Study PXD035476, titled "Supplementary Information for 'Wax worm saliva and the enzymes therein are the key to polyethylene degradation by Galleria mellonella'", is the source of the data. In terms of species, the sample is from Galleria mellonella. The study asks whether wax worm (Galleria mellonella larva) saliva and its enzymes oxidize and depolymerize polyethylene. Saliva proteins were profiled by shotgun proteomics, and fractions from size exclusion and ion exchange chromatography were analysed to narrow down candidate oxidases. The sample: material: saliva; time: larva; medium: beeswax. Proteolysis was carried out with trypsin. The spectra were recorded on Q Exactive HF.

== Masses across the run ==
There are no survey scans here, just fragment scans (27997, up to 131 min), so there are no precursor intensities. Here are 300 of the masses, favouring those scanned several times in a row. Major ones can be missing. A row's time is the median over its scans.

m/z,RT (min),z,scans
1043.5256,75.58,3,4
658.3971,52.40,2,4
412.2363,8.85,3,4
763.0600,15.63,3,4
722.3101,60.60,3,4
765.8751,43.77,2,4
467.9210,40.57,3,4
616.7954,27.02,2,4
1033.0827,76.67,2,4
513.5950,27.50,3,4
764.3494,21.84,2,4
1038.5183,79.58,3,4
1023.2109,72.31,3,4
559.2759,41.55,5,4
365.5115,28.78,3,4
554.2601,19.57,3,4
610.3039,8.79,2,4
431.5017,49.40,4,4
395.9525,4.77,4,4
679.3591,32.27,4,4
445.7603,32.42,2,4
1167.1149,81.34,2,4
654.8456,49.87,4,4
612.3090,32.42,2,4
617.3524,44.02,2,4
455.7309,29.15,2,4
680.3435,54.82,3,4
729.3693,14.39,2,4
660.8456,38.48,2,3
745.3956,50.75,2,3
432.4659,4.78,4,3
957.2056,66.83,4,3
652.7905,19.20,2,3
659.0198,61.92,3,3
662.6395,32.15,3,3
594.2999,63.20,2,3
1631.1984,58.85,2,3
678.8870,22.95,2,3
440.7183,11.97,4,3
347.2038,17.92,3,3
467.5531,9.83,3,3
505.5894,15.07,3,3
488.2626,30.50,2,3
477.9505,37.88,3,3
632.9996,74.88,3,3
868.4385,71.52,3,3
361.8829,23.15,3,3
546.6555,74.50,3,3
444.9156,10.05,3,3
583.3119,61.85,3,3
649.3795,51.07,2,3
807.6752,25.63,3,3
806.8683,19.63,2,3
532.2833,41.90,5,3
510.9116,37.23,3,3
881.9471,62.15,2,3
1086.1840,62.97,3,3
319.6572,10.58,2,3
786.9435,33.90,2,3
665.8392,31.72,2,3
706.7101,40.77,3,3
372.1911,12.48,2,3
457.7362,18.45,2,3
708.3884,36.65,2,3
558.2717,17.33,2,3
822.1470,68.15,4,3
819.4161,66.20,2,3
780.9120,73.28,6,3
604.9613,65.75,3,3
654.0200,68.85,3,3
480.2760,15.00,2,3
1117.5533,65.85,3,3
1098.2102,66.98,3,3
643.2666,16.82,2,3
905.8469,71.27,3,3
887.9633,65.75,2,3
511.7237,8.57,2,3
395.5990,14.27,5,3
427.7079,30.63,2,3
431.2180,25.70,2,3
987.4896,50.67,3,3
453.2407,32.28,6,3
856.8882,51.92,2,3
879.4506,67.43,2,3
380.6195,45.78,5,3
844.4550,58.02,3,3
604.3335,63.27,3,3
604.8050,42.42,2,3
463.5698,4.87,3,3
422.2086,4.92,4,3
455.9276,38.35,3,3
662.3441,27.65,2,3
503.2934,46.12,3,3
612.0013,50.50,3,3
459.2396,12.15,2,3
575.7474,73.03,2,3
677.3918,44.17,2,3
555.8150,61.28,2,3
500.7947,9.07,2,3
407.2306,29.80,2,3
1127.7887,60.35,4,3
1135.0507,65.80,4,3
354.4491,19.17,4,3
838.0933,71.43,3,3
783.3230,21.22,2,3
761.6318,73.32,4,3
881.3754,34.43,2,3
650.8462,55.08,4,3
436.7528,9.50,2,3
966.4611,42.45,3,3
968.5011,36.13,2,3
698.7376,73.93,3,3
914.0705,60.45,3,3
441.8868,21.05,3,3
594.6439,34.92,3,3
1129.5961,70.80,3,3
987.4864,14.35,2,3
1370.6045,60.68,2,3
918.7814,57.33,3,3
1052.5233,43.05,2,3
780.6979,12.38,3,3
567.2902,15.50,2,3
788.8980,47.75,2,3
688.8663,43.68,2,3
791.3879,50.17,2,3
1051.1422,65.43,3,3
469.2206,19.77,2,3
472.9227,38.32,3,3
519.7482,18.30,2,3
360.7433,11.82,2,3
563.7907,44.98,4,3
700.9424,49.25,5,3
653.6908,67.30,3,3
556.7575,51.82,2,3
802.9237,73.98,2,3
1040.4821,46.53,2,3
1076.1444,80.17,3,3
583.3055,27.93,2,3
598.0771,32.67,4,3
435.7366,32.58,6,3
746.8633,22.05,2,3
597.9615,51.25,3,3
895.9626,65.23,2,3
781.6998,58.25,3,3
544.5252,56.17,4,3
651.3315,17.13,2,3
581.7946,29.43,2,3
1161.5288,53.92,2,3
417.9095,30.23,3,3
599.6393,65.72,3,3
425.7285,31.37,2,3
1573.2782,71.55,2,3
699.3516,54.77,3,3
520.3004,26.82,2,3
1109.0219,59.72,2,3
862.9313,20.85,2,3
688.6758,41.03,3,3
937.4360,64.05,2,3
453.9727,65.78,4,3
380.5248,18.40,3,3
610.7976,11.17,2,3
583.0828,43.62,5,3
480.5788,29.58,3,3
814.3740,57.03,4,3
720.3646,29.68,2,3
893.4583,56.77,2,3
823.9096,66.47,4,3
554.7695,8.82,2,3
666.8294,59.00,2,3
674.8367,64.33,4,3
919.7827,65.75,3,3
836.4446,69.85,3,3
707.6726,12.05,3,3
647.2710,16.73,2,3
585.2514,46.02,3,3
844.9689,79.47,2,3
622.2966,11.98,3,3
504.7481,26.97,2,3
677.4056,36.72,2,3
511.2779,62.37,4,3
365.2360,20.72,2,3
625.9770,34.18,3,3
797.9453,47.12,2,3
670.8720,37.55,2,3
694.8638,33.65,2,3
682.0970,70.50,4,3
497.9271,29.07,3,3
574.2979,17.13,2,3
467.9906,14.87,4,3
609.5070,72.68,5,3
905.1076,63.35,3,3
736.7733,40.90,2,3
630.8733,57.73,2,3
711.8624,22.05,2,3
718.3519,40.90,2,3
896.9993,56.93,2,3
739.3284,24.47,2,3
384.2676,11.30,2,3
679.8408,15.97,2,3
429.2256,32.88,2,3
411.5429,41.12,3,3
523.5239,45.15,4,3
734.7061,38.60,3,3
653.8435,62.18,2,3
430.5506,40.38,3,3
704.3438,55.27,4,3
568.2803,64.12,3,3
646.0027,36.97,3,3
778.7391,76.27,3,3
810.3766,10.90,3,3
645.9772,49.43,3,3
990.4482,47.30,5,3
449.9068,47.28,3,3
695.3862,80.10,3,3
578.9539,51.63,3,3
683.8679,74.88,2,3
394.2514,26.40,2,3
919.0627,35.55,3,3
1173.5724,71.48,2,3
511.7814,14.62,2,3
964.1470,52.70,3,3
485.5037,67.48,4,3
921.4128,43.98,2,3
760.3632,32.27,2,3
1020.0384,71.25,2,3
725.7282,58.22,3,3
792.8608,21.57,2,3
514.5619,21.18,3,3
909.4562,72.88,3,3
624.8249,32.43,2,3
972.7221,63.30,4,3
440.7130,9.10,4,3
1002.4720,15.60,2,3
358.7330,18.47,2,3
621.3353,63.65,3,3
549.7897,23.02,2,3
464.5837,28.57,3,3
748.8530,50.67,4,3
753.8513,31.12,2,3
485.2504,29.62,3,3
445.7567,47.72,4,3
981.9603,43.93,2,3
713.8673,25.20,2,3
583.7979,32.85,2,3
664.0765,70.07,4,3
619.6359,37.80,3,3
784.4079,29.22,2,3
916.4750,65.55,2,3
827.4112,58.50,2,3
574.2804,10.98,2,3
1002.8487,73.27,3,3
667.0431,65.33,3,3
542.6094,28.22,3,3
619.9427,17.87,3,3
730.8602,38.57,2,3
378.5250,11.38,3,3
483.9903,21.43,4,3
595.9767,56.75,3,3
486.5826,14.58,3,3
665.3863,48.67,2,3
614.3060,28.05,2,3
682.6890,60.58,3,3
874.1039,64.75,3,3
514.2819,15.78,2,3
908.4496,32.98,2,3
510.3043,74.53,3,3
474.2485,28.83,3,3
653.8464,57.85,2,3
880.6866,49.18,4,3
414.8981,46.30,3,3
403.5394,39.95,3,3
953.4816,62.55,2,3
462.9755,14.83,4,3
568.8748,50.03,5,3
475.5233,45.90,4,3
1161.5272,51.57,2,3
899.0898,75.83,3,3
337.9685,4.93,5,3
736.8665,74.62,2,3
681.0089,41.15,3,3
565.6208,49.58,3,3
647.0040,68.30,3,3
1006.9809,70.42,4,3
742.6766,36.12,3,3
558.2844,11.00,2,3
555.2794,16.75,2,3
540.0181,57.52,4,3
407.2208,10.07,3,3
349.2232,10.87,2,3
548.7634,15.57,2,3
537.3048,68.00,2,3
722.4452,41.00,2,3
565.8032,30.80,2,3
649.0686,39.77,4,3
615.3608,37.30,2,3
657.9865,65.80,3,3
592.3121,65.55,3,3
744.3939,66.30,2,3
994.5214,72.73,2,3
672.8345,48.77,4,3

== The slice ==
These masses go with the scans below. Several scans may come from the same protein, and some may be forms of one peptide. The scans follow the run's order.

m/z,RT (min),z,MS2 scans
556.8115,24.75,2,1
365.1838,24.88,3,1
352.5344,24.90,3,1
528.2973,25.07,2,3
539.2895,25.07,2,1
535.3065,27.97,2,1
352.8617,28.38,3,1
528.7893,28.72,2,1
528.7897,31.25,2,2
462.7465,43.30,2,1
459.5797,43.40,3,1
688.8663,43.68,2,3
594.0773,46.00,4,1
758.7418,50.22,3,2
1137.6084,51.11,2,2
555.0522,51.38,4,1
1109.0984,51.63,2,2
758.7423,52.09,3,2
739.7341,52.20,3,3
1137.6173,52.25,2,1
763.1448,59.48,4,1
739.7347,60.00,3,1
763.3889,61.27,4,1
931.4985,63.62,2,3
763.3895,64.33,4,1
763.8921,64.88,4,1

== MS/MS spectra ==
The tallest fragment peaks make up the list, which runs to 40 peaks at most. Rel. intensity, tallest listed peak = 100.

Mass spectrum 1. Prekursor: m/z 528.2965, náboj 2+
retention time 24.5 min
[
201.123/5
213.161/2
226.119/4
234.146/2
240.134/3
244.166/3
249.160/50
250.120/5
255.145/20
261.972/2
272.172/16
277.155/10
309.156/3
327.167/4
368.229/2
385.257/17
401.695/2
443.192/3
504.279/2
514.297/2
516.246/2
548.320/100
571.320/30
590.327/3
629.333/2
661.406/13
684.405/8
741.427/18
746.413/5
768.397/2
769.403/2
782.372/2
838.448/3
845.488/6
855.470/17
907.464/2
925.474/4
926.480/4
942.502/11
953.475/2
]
Peak annotations: y2 +PR (272.172); y3 +I (385.257); y4 +E (514.297); y5 +G (571.320); y6 +L (684.405); y7 +G (741.427); y8 +N (855.470); y9 +S (942.502); b2 +LS (201.123); y2-NH3 (255.145); y3-NH3 (368.229); y8-NH3 (838.448); y9-NH3 (925.474); y9-NH3 isotope (926.480)
Leading candidate: LSNGLGEIPR (confidence 0.99)

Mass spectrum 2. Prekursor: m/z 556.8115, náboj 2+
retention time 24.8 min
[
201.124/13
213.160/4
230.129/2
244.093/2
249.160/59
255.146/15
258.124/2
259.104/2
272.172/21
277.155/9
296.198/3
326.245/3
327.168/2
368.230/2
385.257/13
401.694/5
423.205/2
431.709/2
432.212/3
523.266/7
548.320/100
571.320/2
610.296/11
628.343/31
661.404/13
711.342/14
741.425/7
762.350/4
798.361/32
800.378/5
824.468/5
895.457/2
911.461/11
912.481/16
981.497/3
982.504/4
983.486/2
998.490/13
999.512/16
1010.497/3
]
Compared with scan 1, the neutral mass is about 57.03 Da heavier. The peaks in common include scan 1's b2, y2 and y3. Moved by the same mass: scan 1's y4 to 571.320, y5 to 628.343, y6 to 741.425, y8 to 912.481, y9 to 999.512.
Peak annotations: y2 +PR (272.172); y3 +I (385.257); y4 +E(+57.02) (571.320); y5 +G (628.343); y6 +L (741.425); y8 +NG (912.481); y9 +S (999.512); b2 +LS (201.124); y2-NH3 (255.146); y3-NH3 (368.230); y8-NH3 (895.457); y9-NH3 (982.504); int(SNG) (259.104)
Leading candidate: LSNGLGE(+57.02)IPR (confidence 0.90)

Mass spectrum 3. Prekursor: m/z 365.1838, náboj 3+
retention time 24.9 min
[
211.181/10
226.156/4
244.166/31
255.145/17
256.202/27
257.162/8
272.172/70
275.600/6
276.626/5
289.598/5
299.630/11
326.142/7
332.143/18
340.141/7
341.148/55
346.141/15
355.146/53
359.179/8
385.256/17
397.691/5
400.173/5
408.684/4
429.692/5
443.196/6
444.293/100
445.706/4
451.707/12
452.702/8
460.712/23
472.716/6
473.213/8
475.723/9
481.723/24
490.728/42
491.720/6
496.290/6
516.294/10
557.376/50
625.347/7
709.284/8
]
Peak annotations: y2 +PR (272.172); y3 +I (385.256); y4^2+ +E(+37.95) (276.626); y9^2+ (490.728); b7 (709.284); y2-NH3 (255.145); y9-H2O^2+ (481.723); precursor-H2O^3+ (359.179)
Leading candidate: LSNGLGEIPR with a calcium ion in place of two protons (+37.947 Da); the site is not settled (confidence 0.40); something else (confidence 0.60)

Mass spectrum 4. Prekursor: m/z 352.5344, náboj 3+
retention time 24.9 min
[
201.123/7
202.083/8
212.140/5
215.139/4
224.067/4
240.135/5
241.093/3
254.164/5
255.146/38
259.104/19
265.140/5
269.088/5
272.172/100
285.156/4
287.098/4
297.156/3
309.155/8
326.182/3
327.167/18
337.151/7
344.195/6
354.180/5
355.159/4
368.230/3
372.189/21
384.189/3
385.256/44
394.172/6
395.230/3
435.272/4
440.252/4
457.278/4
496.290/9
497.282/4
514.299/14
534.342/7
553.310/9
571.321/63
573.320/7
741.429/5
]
Same neutral mass as scan 1, in a different charge state and at about the same time. Shared peaks include scan 1's b2, y2, y3, y4, y5 and y7.
Peak annotations: y2 +PR (272.172); y3 +I (385.256); y4 +E (514.299); y5 +G (571.321); y7 +GL (741.429); b2 +LS (201.123); b4 +NG (372.189); y2-H2O (254.164); y2-NH3 (255.146); y3-NH3 (368.230); y4-H2O (496.290); y5-H2O (553.310); b3-H2O (297.156); b4-H2O (354.180); b4-NH3 (355.159); a4 (344.195); int(SN) (202.083); int(SNG-H2O) (241.093); int(SNG) (259.104); int(NGL) (285.156)
Leading candidate: LSNGLGEIPR (confidence 0.99)

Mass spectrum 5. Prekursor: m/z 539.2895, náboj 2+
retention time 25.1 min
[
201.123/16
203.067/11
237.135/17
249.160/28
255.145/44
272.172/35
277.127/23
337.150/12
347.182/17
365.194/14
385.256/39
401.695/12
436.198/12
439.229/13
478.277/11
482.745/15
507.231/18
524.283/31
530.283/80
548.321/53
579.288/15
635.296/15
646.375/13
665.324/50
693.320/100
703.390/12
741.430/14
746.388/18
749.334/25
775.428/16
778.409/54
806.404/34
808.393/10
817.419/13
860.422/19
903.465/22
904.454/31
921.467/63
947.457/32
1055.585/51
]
Peak annotations: -
Leading candidate: no peptide assigned

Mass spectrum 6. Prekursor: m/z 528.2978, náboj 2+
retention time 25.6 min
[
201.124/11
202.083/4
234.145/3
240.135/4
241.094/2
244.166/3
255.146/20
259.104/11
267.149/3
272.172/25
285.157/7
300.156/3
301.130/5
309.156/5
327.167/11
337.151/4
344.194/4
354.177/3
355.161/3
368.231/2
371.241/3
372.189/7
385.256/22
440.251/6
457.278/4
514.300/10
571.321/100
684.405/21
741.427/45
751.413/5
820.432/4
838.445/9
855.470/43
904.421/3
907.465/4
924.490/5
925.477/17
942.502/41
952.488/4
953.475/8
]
The same neutral mass as scan 4, in a different charge state. The peaks in common include that scan's b2, b4, y2, y3, y4, y5 and y7.
Peak annotations: y2 +PR (272.172); y3 +I (385.256); y4 +E (514.300); y5 +G (571.321); y6 +L (684.405); y7 +G (741.427); y8 +N (855.470); y9 +S (942.502); b2 +LS (201.124); b4 +NG (372.189); y2-NH3 (255.146); y3-NH3 (368.231); y8-NH3 (838.445); y9-H2O (924.490); y9-NH3 (925.477); b4-H2O (354.177); b4-NH3 (355.161); a4 (344.194); int(SN) (202.083); int(SNG-H2O) (241.094); int(SNG) (259.104); int(NGL) (285.157); int(LGE) (300.156)
Leading candidate: LSNGLGEIPR (confidence 0.99)

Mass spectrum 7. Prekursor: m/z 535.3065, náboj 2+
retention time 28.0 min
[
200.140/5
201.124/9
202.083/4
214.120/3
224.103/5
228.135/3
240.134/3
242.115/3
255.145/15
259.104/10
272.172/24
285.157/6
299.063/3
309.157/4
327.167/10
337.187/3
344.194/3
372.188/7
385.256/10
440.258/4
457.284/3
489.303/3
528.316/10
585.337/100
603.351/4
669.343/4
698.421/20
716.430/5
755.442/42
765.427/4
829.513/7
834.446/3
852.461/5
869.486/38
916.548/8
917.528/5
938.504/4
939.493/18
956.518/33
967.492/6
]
Compared with scan 4, the neutral mass is about 14.02 Da heavier. Recurring here: scan 4's b2, b4, y2 and y3. Shifted by that mass: that scan's y4 to 528.316, y5 to 585.337, y7 to 755.442.
Peak annotations: y2 +PR (272.172); y3 +I (385.256); y4 +E(+14.02) (528.316); y5 +G (585.337); y6 +L (698.421); y7 +G (755.442); y8 +N (869.486); y9 +S (956.518); b2 +LS (201.124); b4 +NG (372.188); y2-NH3 (255.145); y8-NH3 (852.461); y9-H2O (938.504); y9-NH3 (939.493); a4 (344.194); int(SN) (202.083); int(GLG) (228.135); int(SNG) (259.104); int(NGL) (285.157)
Leading candidate: LSNGLGE(+14.02)IPR (confidence 0.90)

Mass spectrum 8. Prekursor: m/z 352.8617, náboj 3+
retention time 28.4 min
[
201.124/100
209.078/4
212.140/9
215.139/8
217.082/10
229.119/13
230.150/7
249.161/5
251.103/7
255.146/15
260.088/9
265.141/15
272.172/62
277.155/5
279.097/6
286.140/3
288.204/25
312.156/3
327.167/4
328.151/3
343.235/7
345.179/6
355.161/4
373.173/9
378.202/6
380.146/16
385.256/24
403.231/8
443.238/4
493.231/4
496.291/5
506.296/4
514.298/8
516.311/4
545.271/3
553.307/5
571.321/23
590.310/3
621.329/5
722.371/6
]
Compared with scan 4, this peptide measures about 0.98 Da heavier. Shared peaks include that scan's b2, y2, y3, y4 and y5. Moved by the same mass: scan 4's b4 to 373.173.
Peak annotations: y2 +PR (272.172); y3 +I (385.256); y4 +E (514.298); y5 +G (571.321); b2 +LS (201.124); b4 +N(+0.98)G (373.173); y2-NH3 (255.146); y4-H2O (496.291); y5-H2O (553.307); b4-H2O (355.161); a4 (345.179); int(SN(+0.98)G) (260.088); int(N(+0.98)GL) (286.140)
Leading candidate: LSN(+0.98)GLGEIPR (confidence 0.95)

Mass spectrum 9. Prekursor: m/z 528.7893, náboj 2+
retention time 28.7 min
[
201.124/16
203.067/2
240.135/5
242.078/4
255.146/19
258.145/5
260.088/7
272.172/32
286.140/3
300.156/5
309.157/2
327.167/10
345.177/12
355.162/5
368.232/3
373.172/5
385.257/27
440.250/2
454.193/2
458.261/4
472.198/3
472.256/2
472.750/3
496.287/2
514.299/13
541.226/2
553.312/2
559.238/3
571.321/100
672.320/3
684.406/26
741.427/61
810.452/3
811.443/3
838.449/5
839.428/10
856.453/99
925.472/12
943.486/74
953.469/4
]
The same neutral mass as scan 8, in a different charge state and at about the same time. Shared peaks include that scan's b2, b4, y2, y3, y4 and y5.
Peak annotations: y2 +PR (272.172); y3 +I (385.257); y4 +E (514.299); y5 +G (571.321); y6 +L (684.406); y7 +G (741.427); y8 +N(+0.98) (856.453); y9 +S (943.486); b2 +LS (201.124); b4 +N(+0.98)G (373.172); b7 +LGE (672.320); y2-NH3 (255.146); y3-NH3 (368.232); y4-H2O (496.287); y5-H2O (553.312); y8-H2O (838.449); y8-NH3 (839.428); y9-H2O (925.472); b4-H2O (355.162); a4 (345.177); int(SN(+0.98)) (203.067); int(SN(+0.98)G-H2O) (242.078); int(SN(+0.98)G) (260.088); int(N(+0.98)GL) (286.140); int(LGE) (300.156)
Leading candidate: LSN(+0.98)GLGEIPR (confidence 0.99)

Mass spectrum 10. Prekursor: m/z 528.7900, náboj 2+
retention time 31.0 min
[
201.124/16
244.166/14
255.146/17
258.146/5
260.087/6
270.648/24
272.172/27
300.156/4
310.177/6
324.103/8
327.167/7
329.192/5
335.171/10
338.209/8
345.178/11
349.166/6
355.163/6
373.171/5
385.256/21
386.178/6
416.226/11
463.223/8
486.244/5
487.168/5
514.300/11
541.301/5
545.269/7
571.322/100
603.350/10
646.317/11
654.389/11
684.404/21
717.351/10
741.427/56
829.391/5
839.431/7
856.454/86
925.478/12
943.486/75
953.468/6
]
The same precursor as scan 9, but 2 min later. Shared peaks include that scan's y2, y3, y4, y5, y6, y7, y8 and y9.
Peak annotations: y2 +PR (272.172); y3 +I (385.256); y4 +E (514.300); y5 +G (571.322); y6 +L (684.404); y7 +G (741.427); y8 +N(+0.98) (856.454); y9 +S (943.486); b2 +LS (201.124); b4 +N(+0.98)G (373.171); y2-NH3 (255.146); y8-NH3 (839.431); y9-H2O (925.478); b4-H2O (355.163); a4 (345.178); int(SN(+0.98)G) (260.087); int(LGE) (300.156)
Leading candidate: LSN(+0.98)GLGEIPR (confidence 0.99)

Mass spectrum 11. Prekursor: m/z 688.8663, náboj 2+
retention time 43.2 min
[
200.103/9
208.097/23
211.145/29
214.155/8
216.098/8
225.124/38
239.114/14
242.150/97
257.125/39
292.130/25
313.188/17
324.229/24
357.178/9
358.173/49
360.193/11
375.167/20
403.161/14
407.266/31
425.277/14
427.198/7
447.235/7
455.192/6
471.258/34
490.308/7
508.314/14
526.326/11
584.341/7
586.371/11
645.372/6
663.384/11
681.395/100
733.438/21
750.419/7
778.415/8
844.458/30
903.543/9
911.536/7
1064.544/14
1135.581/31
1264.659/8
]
Peak annotations: y2 +TH (257.125); y3 +T (358.173); y4 +L (471.258); y5 +L (584.341); y6 +P (681.395); y7 +Y (844.458); y9 +GY (1064.544); y10 +A (1135.581); b2 +LQ (242.150); b3 +A (313.188); y2-H2O (239.114); y6-H2O (663.384); b2-NH3 (225.124); a2 (214.155); int(QA) (200.103); int(PL) (211.145); int(AGY) (292.130); int(PLL) (324.229); int(PLLT) (425.277); int(AGYY) (455.192); int(PLLTT) (526.326)
Leading candidate: LQAGYYPLLTTH (confidence 0.99)

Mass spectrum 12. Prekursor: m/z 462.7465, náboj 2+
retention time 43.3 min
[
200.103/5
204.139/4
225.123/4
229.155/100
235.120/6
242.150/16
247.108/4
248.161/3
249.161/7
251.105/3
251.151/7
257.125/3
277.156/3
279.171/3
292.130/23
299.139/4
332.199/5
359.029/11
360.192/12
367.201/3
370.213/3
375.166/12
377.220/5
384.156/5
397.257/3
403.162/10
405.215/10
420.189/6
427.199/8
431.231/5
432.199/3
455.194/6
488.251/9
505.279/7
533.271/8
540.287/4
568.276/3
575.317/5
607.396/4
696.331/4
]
Peak annotations: y2 +PL (229.155); b2 +LQ (242.150); b4 +AG (370.213); b5 +Y (533.271); b6 +Y (696.331); b2-NH3 (225.123); a5 (505.279); int(QAG) (257.125); int(AGY) (292.130); int(GYY) (384.156); int(QAGY) (420.189); int(AGYY) (455.194)
Leading candidate: LQAGYYPL (confidence 0.95)

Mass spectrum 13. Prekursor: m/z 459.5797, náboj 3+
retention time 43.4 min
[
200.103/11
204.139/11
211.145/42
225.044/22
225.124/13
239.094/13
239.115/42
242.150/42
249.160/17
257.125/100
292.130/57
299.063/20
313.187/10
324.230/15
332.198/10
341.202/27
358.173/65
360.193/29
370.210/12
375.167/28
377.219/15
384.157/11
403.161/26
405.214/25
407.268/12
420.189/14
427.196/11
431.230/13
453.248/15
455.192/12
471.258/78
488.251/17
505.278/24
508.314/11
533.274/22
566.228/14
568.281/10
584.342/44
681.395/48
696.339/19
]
The same neutral mass as scan 11, at another charge and at about the same time. Shared peaks include that scan's b2, b3, y2, y3, y4, y5 and y6.
Peak annotations: y2 +TH (257.125); y3 +T (358.173); y4 +L (471.258); y5 +L (584.342); y6 +P (681.395); y6^2+ (341.202); b2 +LQ (242.150); b3 +A (313.187); b4 +G (370.210); b5 +Y (533.274); b6 +Y (696.339); y2-H2O (239.115); y4-H2O (453.248); y6-H2O^2+ (332.198); b2-NH3 (225.124); a5 (505.278); int(QA) (200.103); int(PL) (211.145); int(AGY) (292.130); int(PLL) (324.230); int(GYY) (384.157); int(QAGY) (420.189); int(AGYY) (455.192)
Leading candidate: LQAGYYPLLTTH (confidence 0.99)

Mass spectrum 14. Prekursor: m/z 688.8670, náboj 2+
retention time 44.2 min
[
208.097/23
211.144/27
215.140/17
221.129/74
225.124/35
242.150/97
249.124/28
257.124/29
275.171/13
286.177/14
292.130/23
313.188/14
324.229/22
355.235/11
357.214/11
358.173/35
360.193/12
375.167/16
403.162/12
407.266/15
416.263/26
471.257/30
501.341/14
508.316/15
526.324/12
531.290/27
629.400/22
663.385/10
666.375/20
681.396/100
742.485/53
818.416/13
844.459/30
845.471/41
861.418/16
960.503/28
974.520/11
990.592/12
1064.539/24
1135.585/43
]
The same precursor as scan 11. Recurring here: that scan's b3, y2, y3, y4, y6, y7, y9 and y10.
Peak annotations: y2 +TH (257.124); y3 +T (358.173); y4 +L (471.257); y6 +PL (681.396); y7 +Y (844.459); y9 +GY (1064.539); y10 +A (1135.585); b2 +LQ (242.150); b3 +A (313.188); y6-H2O (663.385); b2-NH3 (225.124); int(PL) (211.144); int(LT) (215.140); int(AGY) (292.130); int(PLL) (324.229); int(PLLTT) (526.324)
Leading candidate: LQAGYYPLLTTH (confidence 0.99)

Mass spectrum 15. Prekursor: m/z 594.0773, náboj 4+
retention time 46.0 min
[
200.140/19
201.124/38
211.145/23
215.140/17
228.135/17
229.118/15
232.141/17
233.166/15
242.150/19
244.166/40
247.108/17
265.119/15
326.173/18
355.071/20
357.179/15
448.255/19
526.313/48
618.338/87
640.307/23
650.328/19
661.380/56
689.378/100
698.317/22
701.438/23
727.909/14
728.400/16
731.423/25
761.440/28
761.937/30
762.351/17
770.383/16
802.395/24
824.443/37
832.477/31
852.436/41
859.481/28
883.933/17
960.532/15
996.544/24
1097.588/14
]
Peak annotations: y5 (618.338); y6 +I (731.423); y7 +Q (859.481); y8 +H (996.544); y9 +T (1097.588); y13^2+ (761.440); b5 (526.313); b6 +Y (689.378); b7 +Y (852.436); a6 (661.380); a7 (824.443); y13^2+ isotope (761.937)
Leading candidate: RLQAGYYPLLTTHQIPFAQR (confidence 0.90)

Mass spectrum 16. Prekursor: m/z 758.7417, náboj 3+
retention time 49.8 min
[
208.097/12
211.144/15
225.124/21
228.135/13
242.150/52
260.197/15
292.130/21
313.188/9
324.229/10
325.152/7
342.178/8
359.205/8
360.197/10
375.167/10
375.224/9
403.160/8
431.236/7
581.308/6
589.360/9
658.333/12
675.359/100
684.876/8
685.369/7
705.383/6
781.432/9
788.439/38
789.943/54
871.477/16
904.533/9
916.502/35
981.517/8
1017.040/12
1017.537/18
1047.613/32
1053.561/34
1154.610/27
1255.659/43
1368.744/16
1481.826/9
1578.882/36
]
Peak annotations: -
Leading candidate: no reliable match

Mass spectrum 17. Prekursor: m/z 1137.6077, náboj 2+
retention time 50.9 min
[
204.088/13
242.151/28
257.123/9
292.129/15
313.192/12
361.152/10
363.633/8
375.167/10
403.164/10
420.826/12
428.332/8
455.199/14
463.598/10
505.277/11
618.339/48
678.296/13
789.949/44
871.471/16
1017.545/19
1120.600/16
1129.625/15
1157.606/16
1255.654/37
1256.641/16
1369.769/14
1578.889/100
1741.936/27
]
Peak annotations: y5 (618.339); y10 (1255.654); y13 +PLL (1578.889); y13^2+ (789.949); y14 +Y (1741.936); y14^2+ (871.471); b2 +LQ (242.151); b3 +A (313.192); b10 (1120.600); int(QAG) (257.123); int(AGY) (292.129)
Leading candidate: LQAGYYPLLTTH(+57.02)QIPFAQR (confidence 0.35); something else (confidence 0.65)

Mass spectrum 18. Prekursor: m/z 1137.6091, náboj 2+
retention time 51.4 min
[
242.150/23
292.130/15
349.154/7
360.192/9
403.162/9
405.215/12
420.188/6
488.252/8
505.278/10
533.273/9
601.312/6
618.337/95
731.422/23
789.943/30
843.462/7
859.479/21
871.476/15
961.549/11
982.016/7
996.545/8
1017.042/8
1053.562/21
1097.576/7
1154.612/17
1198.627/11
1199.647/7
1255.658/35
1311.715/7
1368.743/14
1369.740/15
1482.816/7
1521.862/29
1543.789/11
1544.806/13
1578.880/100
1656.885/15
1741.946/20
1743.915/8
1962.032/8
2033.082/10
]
Compared with scan 15, the neutral mass is about 99.08 Da lighter. Recurring here: scan 15's y5, y6 and y7.
Peak annotations: y5 (618.337); y6 +I (731.422); y7 +Q (859.479); y8 +H(+57.02) (1053.562); y9 +T (1154.612); y10 +T (1255.658); y11 +L (1368.743); y13 +PL (1578.880); y13^2+ (789.943); y14 +Y (1741.946); y14^2+ (871.476); y16 +GY (1962.032); y17 +A (2033.082); y17^2+ (1017.042); b2 +LQ (242.150); b5 +AGY (533.273); b13 (1543.789); b14 +I (1656.885); y5-NH3 (601.312); a5 (505.278); int(AGY) (292.130); int(QAGY) (420.188); y11 isotope (1369.740); b13 isotope (1544.806)
Leading candidate: LQAGYYPLLTTH(+57.02)QIPFAQR (confidence 0.75); something else (confidence 0.25)

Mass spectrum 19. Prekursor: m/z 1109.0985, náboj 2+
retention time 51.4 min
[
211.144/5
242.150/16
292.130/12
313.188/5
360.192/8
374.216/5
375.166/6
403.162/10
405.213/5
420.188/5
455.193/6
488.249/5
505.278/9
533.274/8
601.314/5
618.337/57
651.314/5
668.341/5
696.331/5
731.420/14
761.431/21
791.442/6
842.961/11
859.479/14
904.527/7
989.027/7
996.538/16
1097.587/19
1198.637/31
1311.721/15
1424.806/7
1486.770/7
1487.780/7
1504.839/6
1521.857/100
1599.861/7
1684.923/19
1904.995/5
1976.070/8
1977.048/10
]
Relative to scan 15, the neutral mass is about 156.10 Da lighter. Recurring here: that scan's y5, y6, y7, y8, y9 and y13^2+. Shifted by that mass: that scan's b6 to 533.274 (b5 here), b7 to 696.331 (b6 here).
Peak annotations: y3 +AQR (374.216); y5 +PF (618.337); y6 +I (731.420); y7 +Q (859.479); y8 +H (996.538); y9 +T (1097.587); y10 +T (1198.637); y11 +L (1311.721); y12 +L (1424.806); y13 +P (1521.857); y13^2+ (761.431); y14 +Y (1684.923); y14^2+ (842.961); y16 +GY (1904.995); b2 +LQ (242.150); b3 +A (313.188); b5 +GY (533.274); b6 +Y (696.331); b13 (1486.770); b14 +I (1599.861); y5-NH3 (601.314); y13-NH3 (1504.839); a5 (505.278); a6 (668.341); int(PL) (211.144); int(AGY) (292.130); int(QAGY) (420.188); int(AGYY) (455.193); b13 isotope (1487.780)
Leading candidate: LQAGYYPLLTTHQIPFAQR (confidence 0.99)

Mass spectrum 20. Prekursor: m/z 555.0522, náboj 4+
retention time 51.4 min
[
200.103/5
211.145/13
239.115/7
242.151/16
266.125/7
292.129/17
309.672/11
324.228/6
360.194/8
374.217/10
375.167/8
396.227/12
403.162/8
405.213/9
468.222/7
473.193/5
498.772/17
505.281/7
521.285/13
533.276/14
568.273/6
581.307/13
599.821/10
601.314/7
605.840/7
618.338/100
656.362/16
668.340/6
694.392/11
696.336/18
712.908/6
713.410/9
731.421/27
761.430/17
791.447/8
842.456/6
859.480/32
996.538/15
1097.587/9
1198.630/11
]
The same neutral mass as scan 19, at another charge and at about the same time. The peaks in common include that scan's y3, y5, y6, y7, y8, y9, y10 and y13^2+.
Peak annotations: y3 +AQR (374.217); y4 +F (521.285); y5 +P (618.338); y5^2+ (309.672); y6 +I (731.421); y7 +Q (859.480); y8 +H (996.538); y8^2+ (498.772); y9 +T (1097.587); y10 +T (1198.630); y10^2+ (599.821); y11^2+ +L (656.362); y12^2+ +L (712.908); y13^2+ +P (761.430); b2 +LQ (242.151); b5 +AGY (533.276); b6 +Y (696.336); y5-NH3 (601.314); y7-NH3 (842.456); a5 (505.281); a6 (668.340); int(QA) (200.103); int(PL) (211.145); int(TH) (239.115); int(HQ) (266.125); int(AGY) (292.129); int(PLL) (324.228); int(TTHQ) (468.222); y12^2+ isotope (713.410)
Leading candidate: LQAGYYPLLTTHQIPFAQR (confidence 0.99)

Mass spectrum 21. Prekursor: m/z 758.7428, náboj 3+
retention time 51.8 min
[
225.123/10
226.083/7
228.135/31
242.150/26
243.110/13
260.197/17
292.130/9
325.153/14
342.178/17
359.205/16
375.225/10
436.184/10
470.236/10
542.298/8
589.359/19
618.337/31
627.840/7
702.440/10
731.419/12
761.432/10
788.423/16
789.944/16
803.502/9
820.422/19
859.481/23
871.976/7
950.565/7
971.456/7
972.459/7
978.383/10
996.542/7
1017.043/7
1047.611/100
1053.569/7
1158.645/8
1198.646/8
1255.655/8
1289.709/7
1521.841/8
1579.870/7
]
Peak annotations: y5 (618.337); y6 +I (731.419); y7 +Q (859.481); y8 +H(+57.02) (1053.569); y10 +TT (1255.655); y13^2+ +PLL (789.944); y17^2+ (1017.043); b2 +LQ (242.150); b2-NH3 (225.123); b14-NH3^2+ (820.422); int(AGY) (292.130)
Leading candidate: LQAGYYPLLTTH(+57.02)QIPFAQR (confidence 0.30); something else (confidence 0.70)

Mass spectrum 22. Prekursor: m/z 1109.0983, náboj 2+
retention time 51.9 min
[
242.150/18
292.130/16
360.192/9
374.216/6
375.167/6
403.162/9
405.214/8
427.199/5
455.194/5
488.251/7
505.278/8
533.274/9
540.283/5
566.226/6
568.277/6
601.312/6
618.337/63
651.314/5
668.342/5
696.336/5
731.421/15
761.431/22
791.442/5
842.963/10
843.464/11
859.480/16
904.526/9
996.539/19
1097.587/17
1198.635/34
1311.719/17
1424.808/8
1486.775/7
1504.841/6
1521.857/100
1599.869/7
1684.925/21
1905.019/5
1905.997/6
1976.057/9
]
The same precursor as scan 19. The peaks in common include scan 19's y10, y11, y12, y13, y13^2+, y14, y14^2+ and y16.
Peak annotations: y3 +AQR (374.216); y5 +PF (618.337); y6 +I (731.421); y7 +Q (859.480); y8 +H (996.539); y9 +T (1097.587); y10 +T (1198.635); y11 +L (1311.719); y12 +L (1424.808); y13 +P (1521.857); y13^2+ (761.431); y14 +Y (1684.925); y14^2+ (842.963); y16 +GY (1905.019); y17 +A (1976.057); b2 +LQ (242.150); b5 +AGY (533.274); b6 +Y (696.336); b13 (1486.775); b14 +I (1599.869); y5-NH3 (601.312); y13-NH3 (1504.841); a5 (505.278); a6 (668.342); int(AGY) (292.130); int(AGYY) (455.194); y14^2+ isotope (843.464)
Leading candidate: LQAGYYPLLTTHQIPFAQR (confidence 0.99)

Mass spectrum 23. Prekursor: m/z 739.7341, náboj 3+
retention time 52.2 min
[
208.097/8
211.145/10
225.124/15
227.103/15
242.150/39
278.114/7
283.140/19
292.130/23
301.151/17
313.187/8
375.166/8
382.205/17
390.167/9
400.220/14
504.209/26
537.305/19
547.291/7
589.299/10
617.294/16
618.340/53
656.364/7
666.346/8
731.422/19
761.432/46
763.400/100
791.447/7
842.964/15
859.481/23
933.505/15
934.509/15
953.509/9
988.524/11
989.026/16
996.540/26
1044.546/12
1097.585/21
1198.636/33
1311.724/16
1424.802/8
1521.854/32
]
Same neutral mass as scan 20, in a different charge state. Shared peaks include scan 20's y5, y6, y7, y8, y9, y10, y11^2+ and y13^2+.
Peak annotations: y5 (618.340); y6 +I (731.422); y7 +Q (859.481); y8 +H (996.540); y9 +T (1097.585); y10 +T (1198.636); y11 +L (1311.724); y11^2+ (656.364); y12 +L (1424.802); y13 +P (1521.854); y13^2+ (761.432); y14^2+ +Y (842.964); y17^2+ +AGY (988.524); b2 +LQ (242.150); b3 +A (313.187); b2-NH3 (225.124); int(PL) (211.145); int(AGY) (292.130); y17^2+ isotope (989.026)
Leading candidate: LQAGYYPLLTTHQIPFAQR (confidence 0.99)
Looks chimeric with: ATQVFLDNTYQGIPEYNIK (3+, m/z 738.71): b3 (301.151); b4 (400.220); y4 (537.305); b5 (547.291); y5 (666.346); y6 (763.400); y8 (933.505)

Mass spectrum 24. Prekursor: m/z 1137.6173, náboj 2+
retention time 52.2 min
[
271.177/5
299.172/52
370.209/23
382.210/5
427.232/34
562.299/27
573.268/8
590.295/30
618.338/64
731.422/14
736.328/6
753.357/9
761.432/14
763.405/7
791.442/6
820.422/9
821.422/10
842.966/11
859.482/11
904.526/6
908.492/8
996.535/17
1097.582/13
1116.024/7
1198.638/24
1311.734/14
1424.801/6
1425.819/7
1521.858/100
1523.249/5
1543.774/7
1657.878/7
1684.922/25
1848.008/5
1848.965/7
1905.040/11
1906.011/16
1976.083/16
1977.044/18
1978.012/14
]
Peak annotations: y5 (618.338); y6 +I (731.422); y7 +Q (859.482); y8 +H (996.535); y9 +T (1097.582); y10 +T (1198.638); y11 +L (1311.734); y12 +L (1424.801); y13 +P (1521.858); y13^2+ (761.432); y14 +Y (1684.922); y14^2+ (842.966); y15 +Y (1848.008); b2 +(+57.02)-LQ (299.172); b3 +A (370.209); b4 +G (427.232); b5 +Y (590.295); b6 +Y (753.357); b13 (1543.774); b5-NH3 (573.268); b6-NH3 (736.328); b13-H2O^2+ (763.405); b14-NH3^2+ (820.422); a2 (271.177); a5 (562.299)
Leading candidate: (+57.02)-LQAGYYPLLTTHQIPFAQR (confidence 0.35); something else (confidence 0.65)

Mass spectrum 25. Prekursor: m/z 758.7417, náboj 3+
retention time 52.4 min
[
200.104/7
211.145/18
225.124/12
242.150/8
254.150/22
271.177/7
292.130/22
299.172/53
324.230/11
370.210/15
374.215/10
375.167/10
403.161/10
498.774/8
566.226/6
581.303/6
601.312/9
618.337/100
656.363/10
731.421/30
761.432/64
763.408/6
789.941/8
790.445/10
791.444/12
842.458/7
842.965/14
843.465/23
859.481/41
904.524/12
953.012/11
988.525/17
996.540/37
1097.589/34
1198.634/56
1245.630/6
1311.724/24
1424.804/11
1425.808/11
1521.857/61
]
Against scan 19, the neutral mass is about 57.02 Da heavier. Shared peaks include scan 19's y8, y9, y10, y11, y12, y13, y13^2+ and y14^2+. Moved by the same mass: that scan's b2 to 299.172, b3 to 370.210.
Peak annotations: y3 +AQR (374.215); y5 +PF (618.337); y6 +I (731.421); y7 +Q (859.481); y8 +H (996.540); y8^2+ (498.774); y9 +T (1097.589); y10 +T (1198.634); y11 +L (1311.724); y11^2+ (656.363); y12 +L (1424.804); y13 +P (1521.857); y13^2+ (761.432); y14^2+ +Y (842.965); y16^2+ +GY (953.012); y17^2+ +A (988.525); b2 +(+57.02)-LQ (299.172); b3 +A (370.210); y5-NH3 (601.312); y7-NH3 (842.458); a2 (271.177); int(QA) (200.104); int(PL) (211.145); int(QI) (242.150); int(AGY) (292.130); int(PLL) (324.230); y14^2+ isotope (843.465); y12 isotope (1425.808)
Leading candidate: (+57.02)-LQAGYYPLLTTHQIPFAQR (confidence 0.70); something else (confidence 0.30)

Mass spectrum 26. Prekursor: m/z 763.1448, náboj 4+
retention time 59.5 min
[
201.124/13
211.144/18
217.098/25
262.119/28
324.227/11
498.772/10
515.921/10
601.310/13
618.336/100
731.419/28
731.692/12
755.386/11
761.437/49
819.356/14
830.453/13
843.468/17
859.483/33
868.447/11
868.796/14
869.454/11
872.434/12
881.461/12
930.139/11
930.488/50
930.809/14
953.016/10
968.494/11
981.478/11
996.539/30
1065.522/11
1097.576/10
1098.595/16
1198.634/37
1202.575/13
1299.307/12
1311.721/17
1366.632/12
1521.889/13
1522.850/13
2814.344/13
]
Against scan 15, this peptide measures about 676.27 Da heavier. Recurring here: scan 15's y5, y6, y7, y8, y9 and y13^2+. Shifted by that mass: scan 15's b5 to 1202.575 (b10 here).
Peak annotations: y5 (618.336); y6 +I (731.419); y7 +Q (859.483); y8 +H (996.539); y8^2+ (498.772); y9 +T (1097.576); y10 +T (1198.634); y11 +L (1311.721); y13^2+ +PL (761.437); y16^2+ +GYY (953.016); y23^3+ (930.139); b2 +FN (262.119); b10 (1202.575); y5-NH3 (601.310); int(PL) (211.144); int(PLL) (324.227)
Leading candidate: FNWNDRLQAGYYPLLTTHQIPFAQR (confidence 0.90)

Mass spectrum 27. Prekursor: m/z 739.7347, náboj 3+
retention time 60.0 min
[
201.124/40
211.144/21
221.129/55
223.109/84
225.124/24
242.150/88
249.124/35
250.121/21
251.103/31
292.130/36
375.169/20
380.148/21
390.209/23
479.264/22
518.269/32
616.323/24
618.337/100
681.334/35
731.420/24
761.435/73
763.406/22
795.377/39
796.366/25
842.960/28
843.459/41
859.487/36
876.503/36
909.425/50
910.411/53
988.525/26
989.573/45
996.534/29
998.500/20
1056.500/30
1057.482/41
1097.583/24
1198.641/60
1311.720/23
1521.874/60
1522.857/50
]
Same neutral mass as scan 19, in a different charge state, but 9 min later. The peaks in common include that scan's y7, y8, y9, y10, y11, y13, y13^2+ and y14^2+.
Peak annotations: y5 (618.337); y6 +I (731.420); y7 +Q (859.487); y8 +H (996.534); y9 +T (1097.583); y10 +T (1198.641); y11 +L (1311.720); y13 +PL (1521.874); y13^2+ (761.435); y14^2+ +Y (842.960); y17^2+ +AGY (988.525); b2 +LQ (242.150); b2-NH3 (225.124); int(AGY) (292.130); y14^2+ isotope (843.459)
Leading candidate: LQAGYYPLLTTHQIPFAQR (confidence 0.99)
Looks chimeric with: SYEYLLSAAYFNNYQTNR (3+, m/z 739.68): b2 (251.103); b3 (380.148); y3 (390.209); y4 (518.269); y5 (681.334); y6 (795.377); y7 (909.425)

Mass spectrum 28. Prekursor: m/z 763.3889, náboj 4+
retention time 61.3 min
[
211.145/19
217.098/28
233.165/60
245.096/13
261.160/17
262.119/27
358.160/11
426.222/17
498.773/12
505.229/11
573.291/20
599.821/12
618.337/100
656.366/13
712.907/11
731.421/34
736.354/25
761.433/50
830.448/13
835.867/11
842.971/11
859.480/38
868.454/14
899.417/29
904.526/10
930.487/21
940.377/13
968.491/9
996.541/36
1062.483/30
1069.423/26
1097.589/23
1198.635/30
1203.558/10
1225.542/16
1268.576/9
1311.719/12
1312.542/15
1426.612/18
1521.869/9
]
Against scan 26, the neutral mass is about 0.98 Da heavier. Shared peaks include scan 26's y6, y7, y8, y8^2+, y9, y10, y11 and y13^2+. Moved by the same mass: that scan's b10 to 1203.558.
Peak annotations: y5 (618.337); y6 +I (731.421); y7 +Q (859.480); y8 +H (996.541); y8^2+ (498.773); y9 +T (1097.589); y10 +T (1198.635); y10^2+ (599.821); y11 +L (1311.719); y11^2+ (656.366); y12^2+ +L (712.907); y13 +P (1521.869); y13^2+ (761.433); y14^2+ +Y (842.971); y22^3+ (868.454); y23^3+ +W (930.487); y24^3+ +N (968.491); b2 +FN (262.119); b10 (1203.558); b2-NH3 (245.096); int(PL) (211.145)
Leading candidate: FNWN(+0.98)DRLQAGYYPLLTTHQIPFAQR (confidence 0.75); FNWNDRLQ(+0.98)AGYYPLLTTHQIPFAQR (confidence 0.15)

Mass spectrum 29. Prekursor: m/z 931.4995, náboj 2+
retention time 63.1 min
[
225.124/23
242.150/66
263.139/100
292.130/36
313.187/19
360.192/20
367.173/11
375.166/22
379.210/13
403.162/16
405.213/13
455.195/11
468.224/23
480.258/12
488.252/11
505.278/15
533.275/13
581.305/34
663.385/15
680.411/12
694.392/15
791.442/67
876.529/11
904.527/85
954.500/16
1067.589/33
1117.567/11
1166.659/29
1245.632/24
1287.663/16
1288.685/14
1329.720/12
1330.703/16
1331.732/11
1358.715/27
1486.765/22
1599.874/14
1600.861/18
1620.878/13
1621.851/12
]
Compared with scan 20, the neutral mass is about 355.20 Da lighter. The peaks in common include that scan's b2 and b5. Moved by the same mass: that scan's y5 to 263.139 (y2 here).
Peak annotations: y2 +PF (263.139); y10 (1166.659); y11 +Y (1329.720); b2 +LQ (242.150); b3 +A (313.187); b5 +GY (533.275); b12 (1358.715); b13 +Q (1486.765); b14 +I (1599.874); b2-NH3 (225.124); a5 (505.278); int(AGY) (292.130); int(THQ) (367.173); int(HQI) (379.210); int(AGYY) (455.195); int(TTHQ) (468.224); int(THQI) (480.258); int(PLLTTH) (663.385)
Leading candidate: LQAGYYPLLTTHQIPF (confidence 0.90)

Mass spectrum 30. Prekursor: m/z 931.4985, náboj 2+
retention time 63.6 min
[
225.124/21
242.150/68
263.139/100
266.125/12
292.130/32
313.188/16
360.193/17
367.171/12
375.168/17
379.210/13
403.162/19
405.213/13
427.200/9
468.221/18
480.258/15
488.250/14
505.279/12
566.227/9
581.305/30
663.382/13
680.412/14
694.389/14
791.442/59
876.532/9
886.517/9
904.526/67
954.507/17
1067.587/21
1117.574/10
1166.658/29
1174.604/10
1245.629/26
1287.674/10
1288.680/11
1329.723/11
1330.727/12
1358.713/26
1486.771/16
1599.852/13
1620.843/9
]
The same precursor as scan 29. The peaks in common include that scan's b2, b3, b12, b13, b14, y2, y10 and y11.
Peak annotations: y2 +PF (263.139); y10 (1166.658); y11 +Y (1329.723); y14 +AGY (1620.843); b2 +LQ (242.150); b3 +A (313.188); b12 (1358.713); b13 +Q (1486.771); b14 +I (1599.852); b2-NH3 (225.124); int(AGY) (292.130); int(THQ) (367.171); int(HQI) (379.210); int(TTHQ) (468.221); int(THQI) (480.258); int(PLLTTH) (663.382); y11 isotope (1330.727)
Leading candidate: LQAGYYPLLTTHQIPF (confidence 0.90)

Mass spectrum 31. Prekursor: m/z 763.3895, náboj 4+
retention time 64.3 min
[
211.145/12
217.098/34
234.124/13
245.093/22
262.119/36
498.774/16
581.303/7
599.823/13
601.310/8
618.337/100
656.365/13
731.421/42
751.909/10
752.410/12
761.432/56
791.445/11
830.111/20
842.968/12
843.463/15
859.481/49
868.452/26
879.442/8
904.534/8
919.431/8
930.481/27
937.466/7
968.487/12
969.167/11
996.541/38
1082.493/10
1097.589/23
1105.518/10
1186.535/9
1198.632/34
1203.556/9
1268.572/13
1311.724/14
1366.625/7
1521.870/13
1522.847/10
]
Compared with scan 26, the neutral mass is about 0.98 Da heavier. Recurring here: scan 26's y6, y7, y8, y8^2+, y9, y10, y11 and y13^2+. Shifted by that mass, divided by the ion's charge: that scan's b10 to 1203.556, y23^3+ to 930.481.
Peak annotations: y5 (618.337); y6 +I (731.421); y7 +Q (859.481); y8 +H (996.541); y8^2+ (498.774); y9 +T (1097.589); y10 +T (1198.632); y10^2+ (599.823); y11 +L (1311.724); y11^2+ (656.365); y13 +PL (1521.870); y13^2+ (761.432); y14^2+ +Y (842.968); y21^3+ (830.111); y22^3+ +N(+0.98) (868.452); y23^3+ +W (930.481); y24^3+ +N (968.487); b2 +FN (262.119); b10 (1203.556); b11 +Y (1366.625); y5-NH3 (601.310); b2-NH3 (245.093); b10-NH3 (1186.535); a2 (234.124); int(PL) (211.145); y14^2+ isotope (843.463)
Leading candidate: FNWN(+0.98)DRLQAGYYPLLTTHQIPFAQR (confidence 0.75); FNWNDRLQ(+0.98)AGYYPLLTTHQIPFAQR (confidence 0.15)

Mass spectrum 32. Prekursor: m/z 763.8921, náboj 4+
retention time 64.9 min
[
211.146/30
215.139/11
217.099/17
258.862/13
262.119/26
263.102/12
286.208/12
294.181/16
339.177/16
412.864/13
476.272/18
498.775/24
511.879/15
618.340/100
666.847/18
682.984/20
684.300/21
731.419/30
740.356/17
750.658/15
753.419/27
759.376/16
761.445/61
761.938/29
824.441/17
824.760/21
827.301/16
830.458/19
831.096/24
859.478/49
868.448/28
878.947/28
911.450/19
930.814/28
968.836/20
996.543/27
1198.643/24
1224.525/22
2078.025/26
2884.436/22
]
Peak annotations: y5 (618.340); y6 +I (731.419); y7 +Q (859.478); y8 +H (996.543); y8^2+ (498.775); y10 +TT (1198.643); y13^2+ +PLL (761.445); y22^3+ (868.448); b2 +FN (262.119)
Leading candidate: FNWN(+0.98)DRLQAGYYPLLTTHQIPFAQR as its M+2 isotope (confidence 0.50); FN(+0.98)WNDRLQAGYYPLLTTHQIPFAQR as its M+2 isotope (confidence 0.20); FNWNDRLQ(+0.98)AGYYPLLTTHQIPFAQR as its M+2 isotope (confidence 0.10); FNWNDRLQAGYYPLLTTHQIPFAQR as its M+3 isotope (confidence 0.10)

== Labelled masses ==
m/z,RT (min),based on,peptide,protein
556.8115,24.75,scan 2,LSNGLGE(+57.02)IPR,Arylphorin-like (A0ABM3N0F0)
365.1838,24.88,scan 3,"LSNGLGEIPR and a calcium ion in place of two protons (+37.947 Da), position not fixed by the fragments (only a guess)","Arylphorin-like (A0ABM3N0F0), if the peptide is right"
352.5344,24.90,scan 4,LSNGLGEIPR,Arylphorin-like (A0ABM3N0F0)
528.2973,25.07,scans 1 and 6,LSNGLGEIPR,Arylphorin-like (A0ABM3N0F0)
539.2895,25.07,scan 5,unlabelled,-
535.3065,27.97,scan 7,LSNGLGE(+14.02)IPR,Arylphorin-like (A0ABM3N0F0)
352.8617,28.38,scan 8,LSN(+0.98)GLGEIPR,Arylphorin-like (A0ABM3N0F0)
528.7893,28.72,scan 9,LSN(+0.98)GLGEIPR,Arylphorin-like (A0ABM3N0F0)
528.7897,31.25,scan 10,LSN(+0.98)GLGEIPR,Arylphorin-like (A0ABM3N0F0)
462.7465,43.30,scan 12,LQAGYYPL,Arylphorin-like (A0ABM3N0F0)
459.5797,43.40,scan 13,LQAGYYPLLTTH,Arylphorin-like (A0ABM3N0F0)
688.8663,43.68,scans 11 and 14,LQAGYYPLLTTH,Arylphorin-like (A0ABM3N0F0)
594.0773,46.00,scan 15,RLQAGYYPLLTTHQIPFAQR,Arylphorin-like (A0ABM3N0F0)
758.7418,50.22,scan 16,unlabelled,-
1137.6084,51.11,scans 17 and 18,LQAGYYPLLTTH(+57.02)QIPFAQR (uncertain),"Arylphorin-like (A0ABM3N0F0), if the peptide is right"
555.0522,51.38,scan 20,LQAGYYPLLTTHQIPFAQR,Arylphorin-like (A0ABM3N0F0)
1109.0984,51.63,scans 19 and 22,LQAGYYPLLTTHQIPFAQR,Arylphorin-like (A0ABM3N0F0)
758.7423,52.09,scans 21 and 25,(+57.02)-LQAGYYPLLTTHQIPFAQR (uncertain),"Arylphorin-like (A0ABM3N0F0), if the peptide is right"
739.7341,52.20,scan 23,LQAGYYPLLTTHQIPFAQR,Arylphorin-like (A0ABM3N0F0)
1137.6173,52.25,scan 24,(+57.02)-LQAGYYPLLTTHQIPFAQR (only a guess),"Arylphorin-like (A0ABM3N0F0), if the peptide is right"
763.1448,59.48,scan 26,FNWNDRLQAGYYPLLTTHQIPFAQR,Arylphorin-like (A0ABM3N0F0)
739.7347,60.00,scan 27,LQAGYYPLLTTHQIPFAQR,Arylphorin-like (A0ABM3N0F0)
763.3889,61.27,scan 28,FNWN(+0.98)DRLQAGYYPLLTTHQIPFAQR (site uncertain),Arylphorin-like (A0ABM3N0F0)
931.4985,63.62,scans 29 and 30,LQAGYYPLLTTHQIPF,Arylphorin-like (A0ABM3N0F0)
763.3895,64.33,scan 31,FNWN(+0.98)DRLQAGYYPLLTTHQIPFAQR (site uncertain),Arylphorin-like (A0ABM3N0F0)
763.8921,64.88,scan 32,FNWN(+0.98)DRLQAGYYPLLTTHQIPFAQR as its M+2 isotope (uncertain),Arylphorin-like (A0ABM3N0F0)

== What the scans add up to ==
- Scans 1, 2, 4, 6, 7, 8, 9, 10, 11, 12, 13, 14, 15, 19, 20, 22, 23, 26, 27, 28, 29, 30, 31 and 32: 7 peptides of Arylphorin-like (LOC113516215, A0ABM3N0F0). These scans cover residues 282-316 of its 700 residues. Scans 3, 17, 18, 21, 24 and 25 may belong here too.